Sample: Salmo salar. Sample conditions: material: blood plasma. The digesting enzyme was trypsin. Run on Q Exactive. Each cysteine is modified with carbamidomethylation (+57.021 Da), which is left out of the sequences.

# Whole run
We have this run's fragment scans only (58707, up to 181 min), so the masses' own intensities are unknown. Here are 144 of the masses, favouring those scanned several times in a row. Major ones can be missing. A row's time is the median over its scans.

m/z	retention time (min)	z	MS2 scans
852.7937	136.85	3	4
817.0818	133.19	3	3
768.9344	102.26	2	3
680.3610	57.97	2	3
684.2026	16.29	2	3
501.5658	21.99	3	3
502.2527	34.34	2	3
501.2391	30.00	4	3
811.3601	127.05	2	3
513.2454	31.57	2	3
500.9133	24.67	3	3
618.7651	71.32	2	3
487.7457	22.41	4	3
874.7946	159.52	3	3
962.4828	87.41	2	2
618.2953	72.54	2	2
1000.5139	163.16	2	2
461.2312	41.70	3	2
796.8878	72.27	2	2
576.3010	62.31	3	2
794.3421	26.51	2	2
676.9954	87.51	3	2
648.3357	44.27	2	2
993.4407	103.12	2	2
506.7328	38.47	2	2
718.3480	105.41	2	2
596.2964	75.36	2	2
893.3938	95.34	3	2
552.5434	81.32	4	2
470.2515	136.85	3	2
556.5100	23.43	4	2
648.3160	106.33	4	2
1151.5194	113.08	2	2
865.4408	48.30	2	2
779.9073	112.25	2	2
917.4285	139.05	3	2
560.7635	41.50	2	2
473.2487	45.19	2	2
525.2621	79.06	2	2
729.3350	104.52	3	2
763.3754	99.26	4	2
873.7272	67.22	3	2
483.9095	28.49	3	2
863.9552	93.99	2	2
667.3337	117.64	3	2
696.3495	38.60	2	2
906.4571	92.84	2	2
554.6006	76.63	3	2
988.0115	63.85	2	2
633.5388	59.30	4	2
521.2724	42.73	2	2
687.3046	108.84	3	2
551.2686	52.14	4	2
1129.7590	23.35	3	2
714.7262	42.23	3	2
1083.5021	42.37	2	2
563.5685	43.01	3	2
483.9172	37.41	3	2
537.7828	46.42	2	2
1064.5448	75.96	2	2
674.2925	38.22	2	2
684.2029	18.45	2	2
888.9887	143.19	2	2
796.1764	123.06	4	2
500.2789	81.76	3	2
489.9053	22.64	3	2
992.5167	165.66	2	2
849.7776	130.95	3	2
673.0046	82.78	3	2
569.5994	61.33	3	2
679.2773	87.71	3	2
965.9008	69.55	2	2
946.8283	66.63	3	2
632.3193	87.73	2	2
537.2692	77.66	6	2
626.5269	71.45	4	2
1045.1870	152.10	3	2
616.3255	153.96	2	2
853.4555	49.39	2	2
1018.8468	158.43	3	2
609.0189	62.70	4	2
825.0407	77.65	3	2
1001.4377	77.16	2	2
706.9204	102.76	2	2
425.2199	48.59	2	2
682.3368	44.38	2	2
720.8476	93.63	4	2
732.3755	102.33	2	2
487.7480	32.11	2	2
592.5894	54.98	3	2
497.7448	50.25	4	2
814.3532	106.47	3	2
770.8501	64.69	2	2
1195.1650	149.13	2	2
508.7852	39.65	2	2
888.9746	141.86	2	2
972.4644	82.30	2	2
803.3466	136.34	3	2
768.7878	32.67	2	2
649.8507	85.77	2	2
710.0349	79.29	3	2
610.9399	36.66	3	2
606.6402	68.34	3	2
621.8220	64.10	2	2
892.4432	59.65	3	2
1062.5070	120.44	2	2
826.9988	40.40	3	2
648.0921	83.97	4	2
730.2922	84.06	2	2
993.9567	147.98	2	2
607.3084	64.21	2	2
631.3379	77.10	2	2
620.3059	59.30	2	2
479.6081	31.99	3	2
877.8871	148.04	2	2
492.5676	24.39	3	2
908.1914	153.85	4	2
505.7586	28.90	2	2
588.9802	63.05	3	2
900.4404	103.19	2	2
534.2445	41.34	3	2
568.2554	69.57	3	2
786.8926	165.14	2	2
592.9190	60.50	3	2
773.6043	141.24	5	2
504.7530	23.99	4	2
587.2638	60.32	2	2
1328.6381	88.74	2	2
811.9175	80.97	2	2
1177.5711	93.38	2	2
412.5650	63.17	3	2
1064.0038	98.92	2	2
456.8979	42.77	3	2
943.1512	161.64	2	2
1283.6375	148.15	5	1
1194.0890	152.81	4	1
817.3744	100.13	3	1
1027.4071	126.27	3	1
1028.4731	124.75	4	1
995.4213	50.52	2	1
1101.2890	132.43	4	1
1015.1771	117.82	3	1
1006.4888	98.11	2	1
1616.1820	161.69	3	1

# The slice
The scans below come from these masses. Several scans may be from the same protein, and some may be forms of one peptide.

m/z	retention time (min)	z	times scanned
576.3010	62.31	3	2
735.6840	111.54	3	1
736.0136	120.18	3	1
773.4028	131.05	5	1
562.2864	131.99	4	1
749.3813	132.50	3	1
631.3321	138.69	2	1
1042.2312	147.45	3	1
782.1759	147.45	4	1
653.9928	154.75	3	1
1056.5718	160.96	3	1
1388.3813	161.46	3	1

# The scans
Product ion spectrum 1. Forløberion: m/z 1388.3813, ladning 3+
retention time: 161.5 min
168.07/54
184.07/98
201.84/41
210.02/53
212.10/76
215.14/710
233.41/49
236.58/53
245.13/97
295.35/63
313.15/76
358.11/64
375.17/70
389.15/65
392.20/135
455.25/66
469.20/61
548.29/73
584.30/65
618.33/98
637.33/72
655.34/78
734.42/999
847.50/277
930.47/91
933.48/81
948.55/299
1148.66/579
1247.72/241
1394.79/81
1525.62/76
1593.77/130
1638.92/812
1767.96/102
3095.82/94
Plausible peptides:
  WAAGAFCTSPVGFGLAPNTGLTAFQPFFVSLTLPYSVIR as its M+2 isotope (prob. 0.35)
  WAAGAFCTSPVGFGLAPNTGLTAFQ[Deamidated]PFFVSLTLPYSVIR as its M+1 isotope (prob. 0.15)
  WAAGAFCTSPVGFGLAPN[Deamidated]TGLTAFQPFFVSLTLPYSVIR as its M+1 isotope (prob. 0.05)
Peak annotations, assuming the first:
168.07/54 <?>
184.07/98 <?>
201.84/41 <?>
210.02/53 <?>
212.10/76 <internal PN>
215.14/710 <internal LT>
233.41/49 <?>
236.58/53 <?>
245.13/97 <internal PF>
295.35/63 <?>
313.15/76 <internal PNT>
358.11/64 <?>
375.17/70 <?>
389.15/65 <?>
392.20/135 <internal PFF>
455.25/66 <?>
469.20/61 <?>
548.29/73 <?>
584.30/65 <internal PNTGLT>
618.33/98 <?>
637.33/72 <?>
655.34/78 <?>
734.42/999 <y6>
847.50/277 <y7>
930.47/91 <?>
933.48/81 <?>
948.55/299 <y8>
1148.66/579 <y10>
1247.72/241 <y11>
1394.79/81 <y12>
1525.62/76 <?>
1593.77/130 <b16>
1638.92/812 <y14>
1767.96/102 <?>
3095.82/94 <?>

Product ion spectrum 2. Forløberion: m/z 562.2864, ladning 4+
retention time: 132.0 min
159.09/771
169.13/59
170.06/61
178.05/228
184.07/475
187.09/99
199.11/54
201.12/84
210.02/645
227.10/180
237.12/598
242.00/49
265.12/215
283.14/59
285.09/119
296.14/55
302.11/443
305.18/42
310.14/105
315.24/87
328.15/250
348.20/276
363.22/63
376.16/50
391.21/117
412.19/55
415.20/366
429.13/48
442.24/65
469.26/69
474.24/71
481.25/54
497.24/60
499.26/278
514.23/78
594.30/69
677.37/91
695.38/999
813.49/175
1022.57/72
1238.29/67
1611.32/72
Plausible peptides:
  TYFPETWIWDLVPVGHTGK (prob. 0.90)
Peak annotations:
159.09/771 <immonium W>
169.13/59 <?>
170.06/61 <?>
178.05/228 <?>
184.07/475 <?>
187.09/99 <?>
199.11/54 <internal PE-28>
201.12/84 <?>
210.02/645 <?>
227.10/180 <internal PE>
237.12/598 <a2>
242.00/49 <?>
265.12/215 <b2>
283.14/59 <?>
285.09/119 <?>
296.14/55 <internal GHT>
302.11/443 <internal WD>
305.18/42 <y3>
310.14/105 <internal PET-18>
315.24/87 <?>
328.15/250 <internal PET>
348.20/276 <y7^2+>
363.22/63 <?>
376.16/50 <?>
391.21/117 <internal PVGH>
412.19/55 <b3>
415.20/366 <internal IWD>
429.13/48 <?>
442.24/65 <y4>
469.26/69 <?>
474.24/71 <?>
481.25/54 <y5-18>
497.24/60 <?>
499.26/278 <y5>
514.23/78 <internal PETW>
594.30/69 <?>
677.37/91 <y7-18>
695.38/999 <y7>
813.49/175 <?>
1022.57/72 <y10>
1238.29/67 <?>
1611.32/72 <?>

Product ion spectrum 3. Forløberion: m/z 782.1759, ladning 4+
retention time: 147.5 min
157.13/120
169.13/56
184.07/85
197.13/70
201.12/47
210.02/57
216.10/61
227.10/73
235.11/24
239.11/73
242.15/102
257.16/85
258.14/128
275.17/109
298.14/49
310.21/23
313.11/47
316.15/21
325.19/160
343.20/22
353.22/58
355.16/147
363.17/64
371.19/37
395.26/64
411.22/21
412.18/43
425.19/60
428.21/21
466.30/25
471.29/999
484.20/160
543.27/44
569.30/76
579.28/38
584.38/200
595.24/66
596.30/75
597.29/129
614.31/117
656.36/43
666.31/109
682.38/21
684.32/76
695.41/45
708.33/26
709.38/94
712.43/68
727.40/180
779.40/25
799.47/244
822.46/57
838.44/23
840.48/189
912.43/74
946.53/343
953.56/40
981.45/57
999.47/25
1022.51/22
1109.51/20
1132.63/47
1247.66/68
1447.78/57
Plausible peptides:
  AIDQSVLLLQPEQELSLDSVFSQLPVQK as its M+1 isotope (prob. 0.98)
Peak annotations:
157.13/120 <a2>
169.13/56 <internal PV-28>
184.07/85 <?>
197.13/70 <internal PV>
201.12/47 <internal LS>
210.02/57 <?>
216.10/61 <internal QS>
227.10/73 <internal PE>
235.11/24 <internal FS>
239.11/73 <?>
242.15/102 <internal LQ>
257.16/85 <y2-18>
258.14/128 <y2-17>
275.17/109 <y2>
298.14/49 <internal SLD-18>
310.21/23 <internal LPV>
313.11/47 <?>
316.15/21 <internal SLD>
325.19/160 <internal PVQ>
343.20/22 <?>
353.22/58 <?>
355.16/147 <internal QPE>
363.17/64 <internal FSQ>
371.19/37 <internal QEL>
395.26/64 <?>
411.22/21 <?>
412.18/43 <?>
425.19/60 <?>
428.21/21 <b4>
466.30/25 <?>
471.29/999 <y4>
484.20/160 <internal PEQE>
543.27/44 <?>
569.30/76 <?>
579.28/38 <?>
584.38/200 <y5>
595.24/66 <?>
596.30/75 <b6-18>
597.29/129 <b6-17>
614.31/117 <b6>
656.36/43 <?>
666.31/109 <?>
682.38/21 <?>
684.32/76 <internal PEQELS>
695.41/45 <y6-17>
708.33/26 <?>
709.38/94 <b7-18>
712.43/68 <y6>
727.40/180 <b7>
779.40/25 <?>
799.47/244 <y7>
822.46/57 <b8-18>
838.44/23 <?>
840.48/189 <b8>
912.43/74 <?>
946.53/343 <y8>
953.56/40 <b9>
981.45/57 <?>
999.47/25 <?>
1022.51/22 <?>
1109.51/20 <?>
1132.63/47 <y10>
1247.66/68 <y11>
1447.78/57 <y13>

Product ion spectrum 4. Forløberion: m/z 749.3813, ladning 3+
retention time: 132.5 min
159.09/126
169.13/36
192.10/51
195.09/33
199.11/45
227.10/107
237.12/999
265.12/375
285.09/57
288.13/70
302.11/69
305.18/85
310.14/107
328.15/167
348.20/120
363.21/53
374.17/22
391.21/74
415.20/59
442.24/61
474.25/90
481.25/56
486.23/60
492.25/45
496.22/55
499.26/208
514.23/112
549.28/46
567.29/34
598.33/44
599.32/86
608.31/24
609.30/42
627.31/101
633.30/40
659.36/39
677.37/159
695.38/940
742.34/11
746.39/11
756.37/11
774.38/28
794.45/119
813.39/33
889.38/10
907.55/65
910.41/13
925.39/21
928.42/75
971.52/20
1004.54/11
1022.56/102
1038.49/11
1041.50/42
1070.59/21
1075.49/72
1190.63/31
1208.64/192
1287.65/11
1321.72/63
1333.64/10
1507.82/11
Same neutral mass as scan 2, at another charge. Shared peaks include scan 2's b2, y3, y4, y5, y7, y7^2+ and y10.
Plausible peptides:
  TYFPETWIWDLVPVGHTGK (prob. 0.99)
Peak annotations:
159.09/126 <immonium W>
169.13/36 <?>
192.10/51 <?>
195.09/33 <internal GH>
199.11/45 <internal PE-28>
227.10/107 <internal PE>
237.12/999 <a2>
265.12/375 <b2>
285.09/57 <?>
288.13/70 <internal TW>
302.11/69 <internal WD>
305.18/85 <y3>
310.14/107 <internal PET-18>
328.15/167 <internal PET>
348.20/120 <y7^2+>
363.21/53 <?>
374.17/22 <internal FPE>
391.21/74 <internal PVGH>
415.20/59 <internal IWD>
442.24/61 <y4>
474.25/90 <?>
481.25/56 <y5-18>
486.23/60 <?>
492.25/45 <internal PVGHT>
496.22/55 <?>
499.26/208 <y5>
514.23/112 <internal PETW>
549.28/46 <internal PVGHTG>
567.29/34 <?>
598.33/44 <y6>
599.32/86 <?>
608.31/24 <?>
609.30/42 <?>
627.31/101 <internal PETWI>
633.30/40 <?>
659.36/39 <?>
677.37/159 <y7-18>
695.38/940 <y7>
742.34/11 <?>
746.39/11 <?>
756.37/11 <?>
774.38/28 <?>
794.45/119 <y8>
813.39/33 <internal PETWIW>
889.38/10 <?>
907.55/65 <y9>
910.41/13 <?>
925.39/21 <?>
928.42/75 <?>
971.52/20 <?>
1004.54/11 <y10-18>
1022.56/102 <y10>
1038.49/11 <b8>
1041.50/42 <b18-18^2+>
1070.59/21 <?>
1075.49/72 <?>
1190.63/31 <y11-18>
1208.64/192 <y11>
1287.65/11 <?>
1321.72/63 <y12>
1333.64/10 <?>
1507.82/11 <y13>

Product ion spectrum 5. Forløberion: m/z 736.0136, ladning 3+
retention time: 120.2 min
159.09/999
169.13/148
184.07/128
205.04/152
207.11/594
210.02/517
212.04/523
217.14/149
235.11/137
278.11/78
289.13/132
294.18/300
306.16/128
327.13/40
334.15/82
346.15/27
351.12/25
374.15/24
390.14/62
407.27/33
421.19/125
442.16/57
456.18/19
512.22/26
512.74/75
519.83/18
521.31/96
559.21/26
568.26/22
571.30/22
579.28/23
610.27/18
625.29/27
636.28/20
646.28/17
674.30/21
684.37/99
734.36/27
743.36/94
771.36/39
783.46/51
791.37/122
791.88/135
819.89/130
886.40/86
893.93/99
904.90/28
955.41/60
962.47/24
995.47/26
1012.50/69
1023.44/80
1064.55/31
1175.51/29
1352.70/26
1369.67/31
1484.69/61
Plausible peptides:
  SFWFGPN[Deamidated]NDKNDVYNIFK (prob. 0.85)
  SFWFGPNN[Deamidated]DKNDVYNIFK (prob. 0.10)
Peak annotations, assuming the first:
159.09/999 <immonium W>
169.13/148 <?>
184.07/128 <?>
205.04/152 <?>
207.11/594 <a2>
210.02/517 <?>
212.04/523 <?>
217.14/149 <?>
235.11/137 <b2>
278.11/78 <internal YN>
289.13/132 <?>
294.18/300 <y2>
306.16/128 <internal FW-28>
327.13/40 <internal PN[Deamidated]N>
334.15/82 <internal FW>
346.15/27 <?>
351.12/25 <?>
374.15/24 <?>
390.14/62 <?>
407.27/33 <y3>
421.19/125 <b3>
442.16/57 <internal PN[Deamidated]ND>
456.18/19 <?>
512.22/26 <?>
512.74/75 <?>
519.83/18 <?>
521.31/96 <y4>
559.21/26 <?>
568.26/22 <b4>
571.30/22 <?>
579.28/23 <?>
610.27/18 <?>
625.29/27 <b5>
636.28/20 <?>
646.28/17 <b11-17^2+>
674.30/21 <?>
684.37/99 <y5>
734.36/27 <?>
743.36/94 <?>
771.36/39 <?>
783.46/51 <y6>
791.37/122 <y13^2+>
791.88/135 <y13^2+ isotope>
819.89/130 <y14^2+>
886.40/86 <?>
893.93/99 <?>
904.90/28 <?>
955.41/60 <?>
962.47/24 <?>
995.47/26 <y8-17>
1012.50/69 <y8>
1023.44/80 <?>
1064.55/31 <?>
1175.51/29 <?>
1352.70/26 <?>
1369.67/31 <y11>
1484.69/61 <y12>

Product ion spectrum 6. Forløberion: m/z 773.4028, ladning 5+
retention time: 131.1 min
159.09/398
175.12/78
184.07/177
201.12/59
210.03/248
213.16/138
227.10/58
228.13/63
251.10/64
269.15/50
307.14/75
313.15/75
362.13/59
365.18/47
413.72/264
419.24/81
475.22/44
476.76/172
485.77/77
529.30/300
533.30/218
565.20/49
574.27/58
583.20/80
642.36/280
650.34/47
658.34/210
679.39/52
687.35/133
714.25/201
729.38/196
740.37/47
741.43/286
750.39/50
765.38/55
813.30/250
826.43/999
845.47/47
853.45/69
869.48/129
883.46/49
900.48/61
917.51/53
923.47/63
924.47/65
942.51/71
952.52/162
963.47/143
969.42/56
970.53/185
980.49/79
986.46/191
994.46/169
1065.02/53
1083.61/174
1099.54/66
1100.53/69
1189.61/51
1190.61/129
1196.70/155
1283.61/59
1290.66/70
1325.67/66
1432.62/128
Plausible peptides:
  GRIDTVVQTLLVEAEGTQETVSHNALLCPAEGPVEK as its M+2 isotope (prob. 0.80)
  GRIDTVVQTLLVEAEGTQETVSHN[Deamidated]ALLCPAEGPVEK as its M+1 isotope (prob. 0.05)
Peak annotations, assuming the first:
159.09/398 <?>
175.12/78 <?>
184.07/177 <?>
201.12/59 <internal TV>
210.03/248 <?>
213.16/138 <internal LV>
227.10/58 <?>
228.13/63 <internal VQ>
251.10/64 <?>
269.15/50 <?>
307.14/75 <?>
313.15/75 <?>
362.13/59 <?>
365.18/47 <?>
413.72/264 <y8^2+>
419.24/81 <?>
475.22/44 <?>
476.76/172 <b9-18^2+>
485.77/77 <b9^2+>
529.30/300 <y5>
533.30/218 <b10-18^2+>
565.20/49 <?>
574.27/58 <?>
583.20/80 <?>
642.36/280 <b6>
650.34/47 <?>
658.34/210 <y6>
679.39/52 <?>
687.35/133 <?>
714.25/201 <?>
729.38/196 <y7>
740.37/47 <?>
741.43/286 <b7>
750.39/50 <?>
765.38/55 <?>
813.30/250 <?>
826.43/999 <y8>
845.47/47 <?>
853.45/69 <?>
869.48/129 <b8>
883.46/49 <b17-17^2+>
900.48/61 <?>
917.51/53 <?>
923.47/63 <?>
924.47/65 <?>
942.51/71 <?>
952.52/162 <b9-18>
963.47/143 <?>
969.42/56 <?>
970.53/185 <b9>
980.49/79 <?>
986.46/191 <y9>
994.46/169 <?>
1065.02/53 <?>
1083.61/174 <b10>
1099.54/66 <y10>
1100.53/69 <?>
1189.61/51 <?>
1190.61/129 <?>
1196.70/155 <b11>
1283.61/59 <y24^2+>
1290.66/70 <?>
1325.67/66 <?>
1432.62/128 <?>

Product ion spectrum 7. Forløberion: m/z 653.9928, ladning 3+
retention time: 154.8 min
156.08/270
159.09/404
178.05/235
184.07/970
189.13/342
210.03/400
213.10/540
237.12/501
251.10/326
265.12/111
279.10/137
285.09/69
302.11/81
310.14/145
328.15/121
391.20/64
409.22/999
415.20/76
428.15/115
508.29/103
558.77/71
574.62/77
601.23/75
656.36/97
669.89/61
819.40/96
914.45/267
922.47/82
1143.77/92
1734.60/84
Compared with scan 2, this peptide measures about 286.16 Da lighter. The peaks in common include that scan's b2. Moved by the same mass: scan 2's y5 to 213.10 (y2 here), y7 to 409.22 (y4 here).
Plausible peptides:
  TYFPETWIWDLVPVGH (prob. 0.90)
Peak annotations:
156.08/270 <y1>
159.09/404 <immonium W>
178.05/235 <?>
184.07/970 <?>
189.13/342 <?>
210.03/400 <?>
213.10/540 <y2>
237.12/501 <a2>
251.10/326 <?>
265.12/111 <b2>
279.10/137 <?>
285.09/69 <?>
302.11/81 <internal WD>
310.14/145 <internal PET-18>
328.15/121 <internal PET>
391.20/64 <?>
409.22/999 <y4>
415.20/76 <internal IWD>
428.15/115 <?>
508.29/103 <y5>
558.77/71 <?>
574.62/77 <?>
601.23/75 <?>
656.36/97 <?>
669.89/61 <?>
819.40/96 <?>
914.45/267 <?>
922.47/82 <y8>
1143.77/92 <?>
1734.60/84 <?>

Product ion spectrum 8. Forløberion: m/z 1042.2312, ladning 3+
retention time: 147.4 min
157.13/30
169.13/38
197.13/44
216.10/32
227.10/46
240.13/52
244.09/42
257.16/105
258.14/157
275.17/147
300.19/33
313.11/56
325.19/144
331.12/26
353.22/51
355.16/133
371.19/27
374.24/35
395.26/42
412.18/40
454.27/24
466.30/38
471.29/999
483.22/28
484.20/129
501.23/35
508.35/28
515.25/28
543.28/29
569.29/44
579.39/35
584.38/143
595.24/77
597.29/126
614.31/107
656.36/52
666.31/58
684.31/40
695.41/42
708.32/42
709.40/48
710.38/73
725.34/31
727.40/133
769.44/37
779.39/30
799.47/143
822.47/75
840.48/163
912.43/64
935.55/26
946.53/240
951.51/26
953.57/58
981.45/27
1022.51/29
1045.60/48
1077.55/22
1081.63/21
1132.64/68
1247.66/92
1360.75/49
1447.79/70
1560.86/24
Plausible peptides:
  AIDQSVLLLQPEQELSLDSVFSQLPVQK (prob. 0.99)
Peak annotations:
157.13/30 <a2>
169.13/38 <internal PV-28>
197.13/44 <internal PV>
216.10/32 <internal QS>
227.10/46 <internal PE>
240.13/52 <?>
244.09/42 <internal DQ>
257.16/105 <y2-18>
258.14/157 <y2-17>
275.17/147 <y2>
300.19/33 <internal SVL>
313.11/56 <internal DQS-18>
325.19/144 <internal PVQ>
331.12/26 <internal DQS>
353.22/51 <?>
355.16/133 <internal QPE>
371.19/27 <internal QEL>
374.24/35 <y3>
395.26/42 <?>
412.18/40 <?>
454.27/24 <y4-17>
466.30/38 <?>
471.29/999 <y4>
483.22/28 <internal QPEQ>
484.20/129 <internal PEQE>
501.23/35 <?>
508.35/28 <?>
515.25/28 <b5>
543.28/29 <?>
569.29/44 <?>
579.39/35 <?>
584.38/143 <y5>
595.24/77 <?>
597.29/126 <b6-17>
614.31/107 <b6>
656.36/52 <?>
666.31/58 <?>
684.31/40 <internal PEQELS>
695.41/42 <y6-17>
708.32/42 <?>
709.40/48 <?>
710.38/73 <b7-17>
725.34/31 <?>
727.40/133 <b7>
769.44/37 <?>
779.39/30 <?>
799.47/143 <y7>
822.47/75 <b8-18>
840.48/163 <b8>
912.43/64 <?>
935.55/26 <b9-18>
946.53/240 <y8>
951.51/26 <?>
953.57/58 <b9>
981.45/27 <?>
1022.51/29 <?>
1045.60/48 <y9>
1077.55/22 <y19-18^2+>
1081.63/21 <b10>
1132.64/68 <y10>
1247.66/92 <y11>
1360.75/49 <y12>
1447.79/70 <y13>
1560.86/24 <y14>

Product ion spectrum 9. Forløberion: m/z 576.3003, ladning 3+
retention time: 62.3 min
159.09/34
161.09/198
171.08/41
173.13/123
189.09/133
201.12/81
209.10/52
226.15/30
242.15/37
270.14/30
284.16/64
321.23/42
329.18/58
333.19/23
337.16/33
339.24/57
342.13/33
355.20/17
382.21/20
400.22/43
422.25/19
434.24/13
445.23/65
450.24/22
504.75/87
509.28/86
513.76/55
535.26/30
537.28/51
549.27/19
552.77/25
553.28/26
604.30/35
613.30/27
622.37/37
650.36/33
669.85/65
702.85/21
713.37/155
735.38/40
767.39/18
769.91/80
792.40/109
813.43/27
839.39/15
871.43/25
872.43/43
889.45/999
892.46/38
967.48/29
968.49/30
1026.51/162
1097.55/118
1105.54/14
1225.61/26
Plausible peptides:
  TSLSLQAHPGSLCSLR (prob. 0.99)
Peak annotations:
159.09/34 <?>
161.09/198 <a2>
171.08/41 <b2-18>
173.13/123 <internal SL-28>
189.09/133 <b2>
201.12/81 <internal SL>
209.10/52 <internal AH>
226.15/30 <?>
242.15/37 <internal LQ>
270.14/30 <?>
284.16/64 <b3-18>
321.23/42 <?>
329.18/58 <internal SLQ>
333.19/23 <?>
337.16/33 <internal QAH>
339.24/57 <?>
342.13/33 <?>
355.20/17 <internal PGSL>
382.21/20 <?>
400.22/43 <internal SLQA>
422.25/19 <?>
434.24/13 <?>
445.23/65 <y8^2+>
450.24/22 <internal LQAH>
504.75/87 <y9-18^2+>
509.28/86 <?>
513.76/55 <y9^2+>
535.26/30 <y4>
537.28/51 <?>
549.27/19 <y10^2+>
552.77/25 <?>
553.28/26 <?>
604.30/35 <y11-18^2+>
613.30/27 <y11^2+>
622.37/37 <?>
650.36/33 <?>
669.85/65 <y12^2+>
702.85/21 <?>
713.37/155 <y13^2+>
735.38/40 <y6>
767.39/18 <?>
769.91/80 <y14^2+>
792.40/109 <y7>
813.43/27 <y15^2+>
839.39/15 <?>
871.43/25 <?>
872.43/43 <y8-17>
889.45/999 <y8>
892.46/38 <?>
967.48/29 <?>
968.49/30 <?>
1026.51/162 <y9>
1097.55/118 <y10>
1105.54/14 <?>
1225.61/26 <y11>

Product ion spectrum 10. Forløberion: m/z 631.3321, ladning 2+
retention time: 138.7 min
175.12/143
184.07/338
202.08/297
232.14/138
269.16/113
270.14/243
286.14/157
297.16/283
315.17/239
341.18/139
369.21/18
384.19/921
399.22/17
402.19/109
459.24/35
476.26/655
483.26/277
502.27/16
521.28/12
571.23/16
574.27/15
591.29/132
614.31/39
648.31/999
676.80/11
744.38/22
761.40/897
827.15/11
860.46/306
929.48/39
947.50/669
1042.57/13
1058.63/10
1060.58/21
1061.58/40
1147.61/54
Plausible peptides:
  [Carbamyl]-ASLSVLGDLMGR (prob. 0.90)
Peak annotations:
175.12/143 <y1>
184.07/338 <b2-18>
202.08/297 <b2>
232.14/138 <y2>
269.16/113 <?>
270.14/243 <?>
286.14/157 <internal LGD>
297.16/283 <b3-18>
315.17/239 <b3>
341.18/139 <?>
369.21/18 <?>
384.19/921 <b4-18>
399.22/17 <?>
402.19/109 <b4>
459.24/35 <y4-17>
476.26/655 <y4>
483.26/277 <b5-18>
502.27/16 <?>
521.28/12 <?>
571.23/16 <?>
574.27/15 <y5-17>
591.29/132 <y5>
614.31/39 <?>
648.31/999 <y6>
676.80/11 <?>
744.38/22 <y7-17>
761.40/897 <y7>
827.15/11 <?>
860.46/306 <y8>
929.48/39 <y9-18>
947.50/669 <y9>
1042.57/13 <y10-18>
1058.63/10 <?>
1060.58/21 <y10>
1061.58/40 <?>
1147.61/54 <y11>

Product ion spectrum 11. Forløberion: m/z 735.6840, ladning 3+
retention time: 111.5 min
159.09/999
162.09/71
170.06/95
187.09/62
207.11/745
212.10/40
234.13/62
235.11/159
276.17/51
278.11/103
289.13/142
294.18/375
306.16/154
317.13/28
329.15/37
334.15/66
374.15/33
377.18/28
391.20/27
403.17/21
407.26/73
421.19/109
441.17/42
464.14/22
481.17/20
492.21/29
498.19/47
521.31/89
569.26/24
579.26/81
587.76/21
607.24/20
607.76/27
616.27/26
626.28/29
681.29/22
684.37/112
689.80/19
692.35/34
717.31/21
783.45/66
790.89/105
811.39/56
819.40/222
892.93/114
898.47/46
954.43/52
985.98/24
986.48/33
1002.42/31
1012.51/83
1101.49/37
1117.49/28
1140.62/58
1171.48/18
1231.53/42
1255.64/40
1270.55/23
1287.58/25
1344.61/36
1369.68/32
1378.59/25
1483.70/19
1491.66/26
Against scan 5, the neutral mass is about 0.99 Da lighter. Recurring here: scan 5's b2, b3, y2, y3, y4, y5, y8 and y11. Moved by the same mass, divided by the ion's charge: scan 5's y13^2+ to 790.89, y14^2+ to 819.40.
Plausible peptides:
  SFWFGPNNDKNDVYNIFK (prob. 0.99)
Peak annotations:
159.09/999 <immonium W>
162.09/71 <?>
170.06/95 <?>
187.09/62 <?>
207.11/745 <a2>
212.10/40 <internal PN>
234.13/62 <?>
235.11/159 <b2>
276.17/51 <y2-18>
278.11/103 <internal YN>
289.13/142 <?>
294.18/375 <y2>
306.16/154 <internal FW-28>
317.13/28 <?>
329.15/37 <internal NDV>
334.15/66 <internal FW>
374.15/33 <?>
377.18/28 <internal VYN>
391.20/27 <?>
403.17/21 <?>
407.26/73 <y3>
421.19/109 <b3>
441.17/42 <internal PNND>
464.14/22 <?>
481.17/20 <?>
492.21/29 <internal NDVY>
498.19/47 <?>
521.31/89 <y4>
569.26/24 <internal PNNDK>
579.26/81 <?>
587.76/21 <?>
607.24/20 <?>
607.76/27 <?>
616.27/26 <?>
626.28/29 <?>
681.29/22 <?>
684.37/112 <y5>
689.80/19 <?>
692.35/34 <?>
717.31/21 <?>
783.45/66 <?>
790.89/105 <y13^2+>
811.39/56 <?>
819.40/222 <y14^2+>
892.93/114 <y15^2+>
898.47/46 <y7>
954.43/52 <?>
985.98/24 <y16^2+>
986.48/33 <y16^2+ isotope>
1002.42/31 <?>
1012.51/83 <y8>
1101.49/37 <?>
1117.49/28 <?>
1140.62/58 <?>
1171.48/18 <?>
1231.53/42 <?>
1255.64/40 <y10>
1270.55/23 <?>
1287.58/25 <?>
1344.61/36 <?>
1369.68/32 <y11>
1378.59/25 <?>
1483.70/19 <?>
1491.66/26 <?>

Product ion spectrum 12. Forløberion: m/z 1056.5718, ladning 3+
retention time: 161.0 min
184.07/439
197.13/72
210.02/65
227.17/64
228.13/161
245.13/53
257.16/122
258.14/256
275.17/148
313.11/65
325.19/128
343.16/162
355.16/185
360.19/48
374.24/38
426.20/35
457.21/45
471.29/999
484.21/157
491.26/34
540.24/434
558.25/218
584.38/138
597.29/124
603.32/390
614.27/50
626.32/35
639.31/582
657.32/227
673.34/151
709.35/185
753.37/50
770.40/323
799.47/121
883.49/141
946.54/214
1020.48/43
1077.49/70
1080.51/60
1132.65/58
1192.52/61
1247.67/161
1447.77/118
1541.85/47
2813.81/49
Against scan 8, the neutral mass is about 43.02 Da heavier. The peaks in common include that scan's y3, y4, y5, y7, y8, y10, y11 and y13. Moved by the same mass: that scan's b8 to 883.49.
Plausible peptides:
  [Carbamyl]-AIDQSVLLLQPEQELSLDSVFSQLPVQK (prob. 0.90)
Peak annotations:
184.07/439 <?>
197.13/72 <internal PV>
210.02/65 <?>
227.17/64 <internal LL>
228.13/161 <b2>
245.13/53 <?>
257.16/122 <y2-18>
258.14/256 <y2-17>
275.17/148 <y2>
313.11/65 <?>
325.19/128 <internal PVQ>
343.16/162 <b3>
355.16/185 <internal QPE>
360.19/48 <?>
374.24/38 <y3>
426.20/35 <?>
457.21/45 <?>
471.29/999 <y4>
484.21/157 <internal PEQE>
491.26/34 <?>
540.24/434 <b5-18>
558.25/218 <b5>
584.38/138 <y5>
597.29/124 <internal PEQEL>
603.32/390 <?>
614.27/50 <?>
626.32/35 <?>
639.31/582 <b6-18>
657.32/227 <b6>
673.34/151 <?>
709.35/185 <?>
753.37/50 <b7-17>
770.40/323 <b7>
799.47/121 <y7>
883.49/141 <b8>
946.54/214 <y8>
1020.48/43 <?>
1077.49/70 <?>
1080.51/60 <?>
1132.65/58 <y10>
1192.52/61 <?>
1247.67/161 <y11>
1447.77/118 <y13>
1541.85/47 <?>
2813.81/49 <?>

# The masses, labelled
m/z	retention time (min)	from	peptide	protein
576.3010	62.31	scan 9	TSLSLQAHPGSLCSLR	Alpha-2-macroglobulin isoform X1 (A0ABM3FAX4)
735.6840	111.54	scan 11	SFWFGPNNDKNDVYNIFK	Alpha-2-macroglobulin isoform X1 (A0ABM3FAX4)
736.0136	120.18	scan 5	SFWFGPN[Deamidated]NDKNDVYNIFK (site uncertain)	Alpha-2-macroglobulin isoform X1 (A0ABM3FAX4)
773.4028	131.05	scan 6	GRIDTVVQTLLVEAEGTQETVSHNALLCPAEGPVEK as its M+2 isotope (uncertain)	Alpha-2-macroglobulin isoform X1 (A0ABM3FAX4)
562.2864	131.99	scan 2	TYFPETWIWDLVPVGHTGK	Alpha-2-macroglobulin isoform X1 (A0ABM3FAX4)
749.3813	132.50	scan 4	TYFPETWIWDLVPVGHTGK	Alpha-2-macroglobulin isoform X1 (A0ABM3FAX4)
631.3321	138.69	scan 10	[Carbamyl]-ASLSVLGDLMGR	Alpha-2-macroglobulin isoform X1 (A0ABM3FAX4)
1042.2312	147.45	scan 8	AIDQSVLLLQPEQELSLDSVFSQLPVQK	Alpha-2-macroglobulin isoform X1 (A0ABM3FAX4)
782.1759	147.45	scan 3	AIDQSVLLLQPEQELSLDSVFSQLPVQK as its M+1 isotope	Alpha-2-macroglobulin isoform X1 (A0ABM3FAX4)
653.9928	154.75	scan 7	TYFPETWIWDLVPVGH	Alpha-2-macroglobulin isoform X1 (A0ABM3FAX4)
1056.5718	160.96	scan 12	[Carbamyl]-AIDQSVLLLQPEQELSLDSVFSQLPVQK	Alpha-2-macroglobulin isoform X1 (A0ABM3FAX4)
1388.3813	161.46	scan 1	WAAGAFCTSPVGFGLAPNTGLTAFQPFFVSLTLPYSVIR as its M+2 isotope (only a guess)	Alpha-2-macroglobulin isoform X1 (A0ABM3FAX4), if the peptide is right

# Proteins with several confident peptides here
- Scans 2, 3, 4, 5, 6, 7, 8, 9, 10, 11 and 12: 7 peptides of Alpha-2-macroglobulin isoform X1 (LOC106612540, A0ABM3FAX4). These scans cover residues 590-633, 686-703, 773-791, 933-968 and 985-996 of its 1496 residues. Scan 1 may belong here too.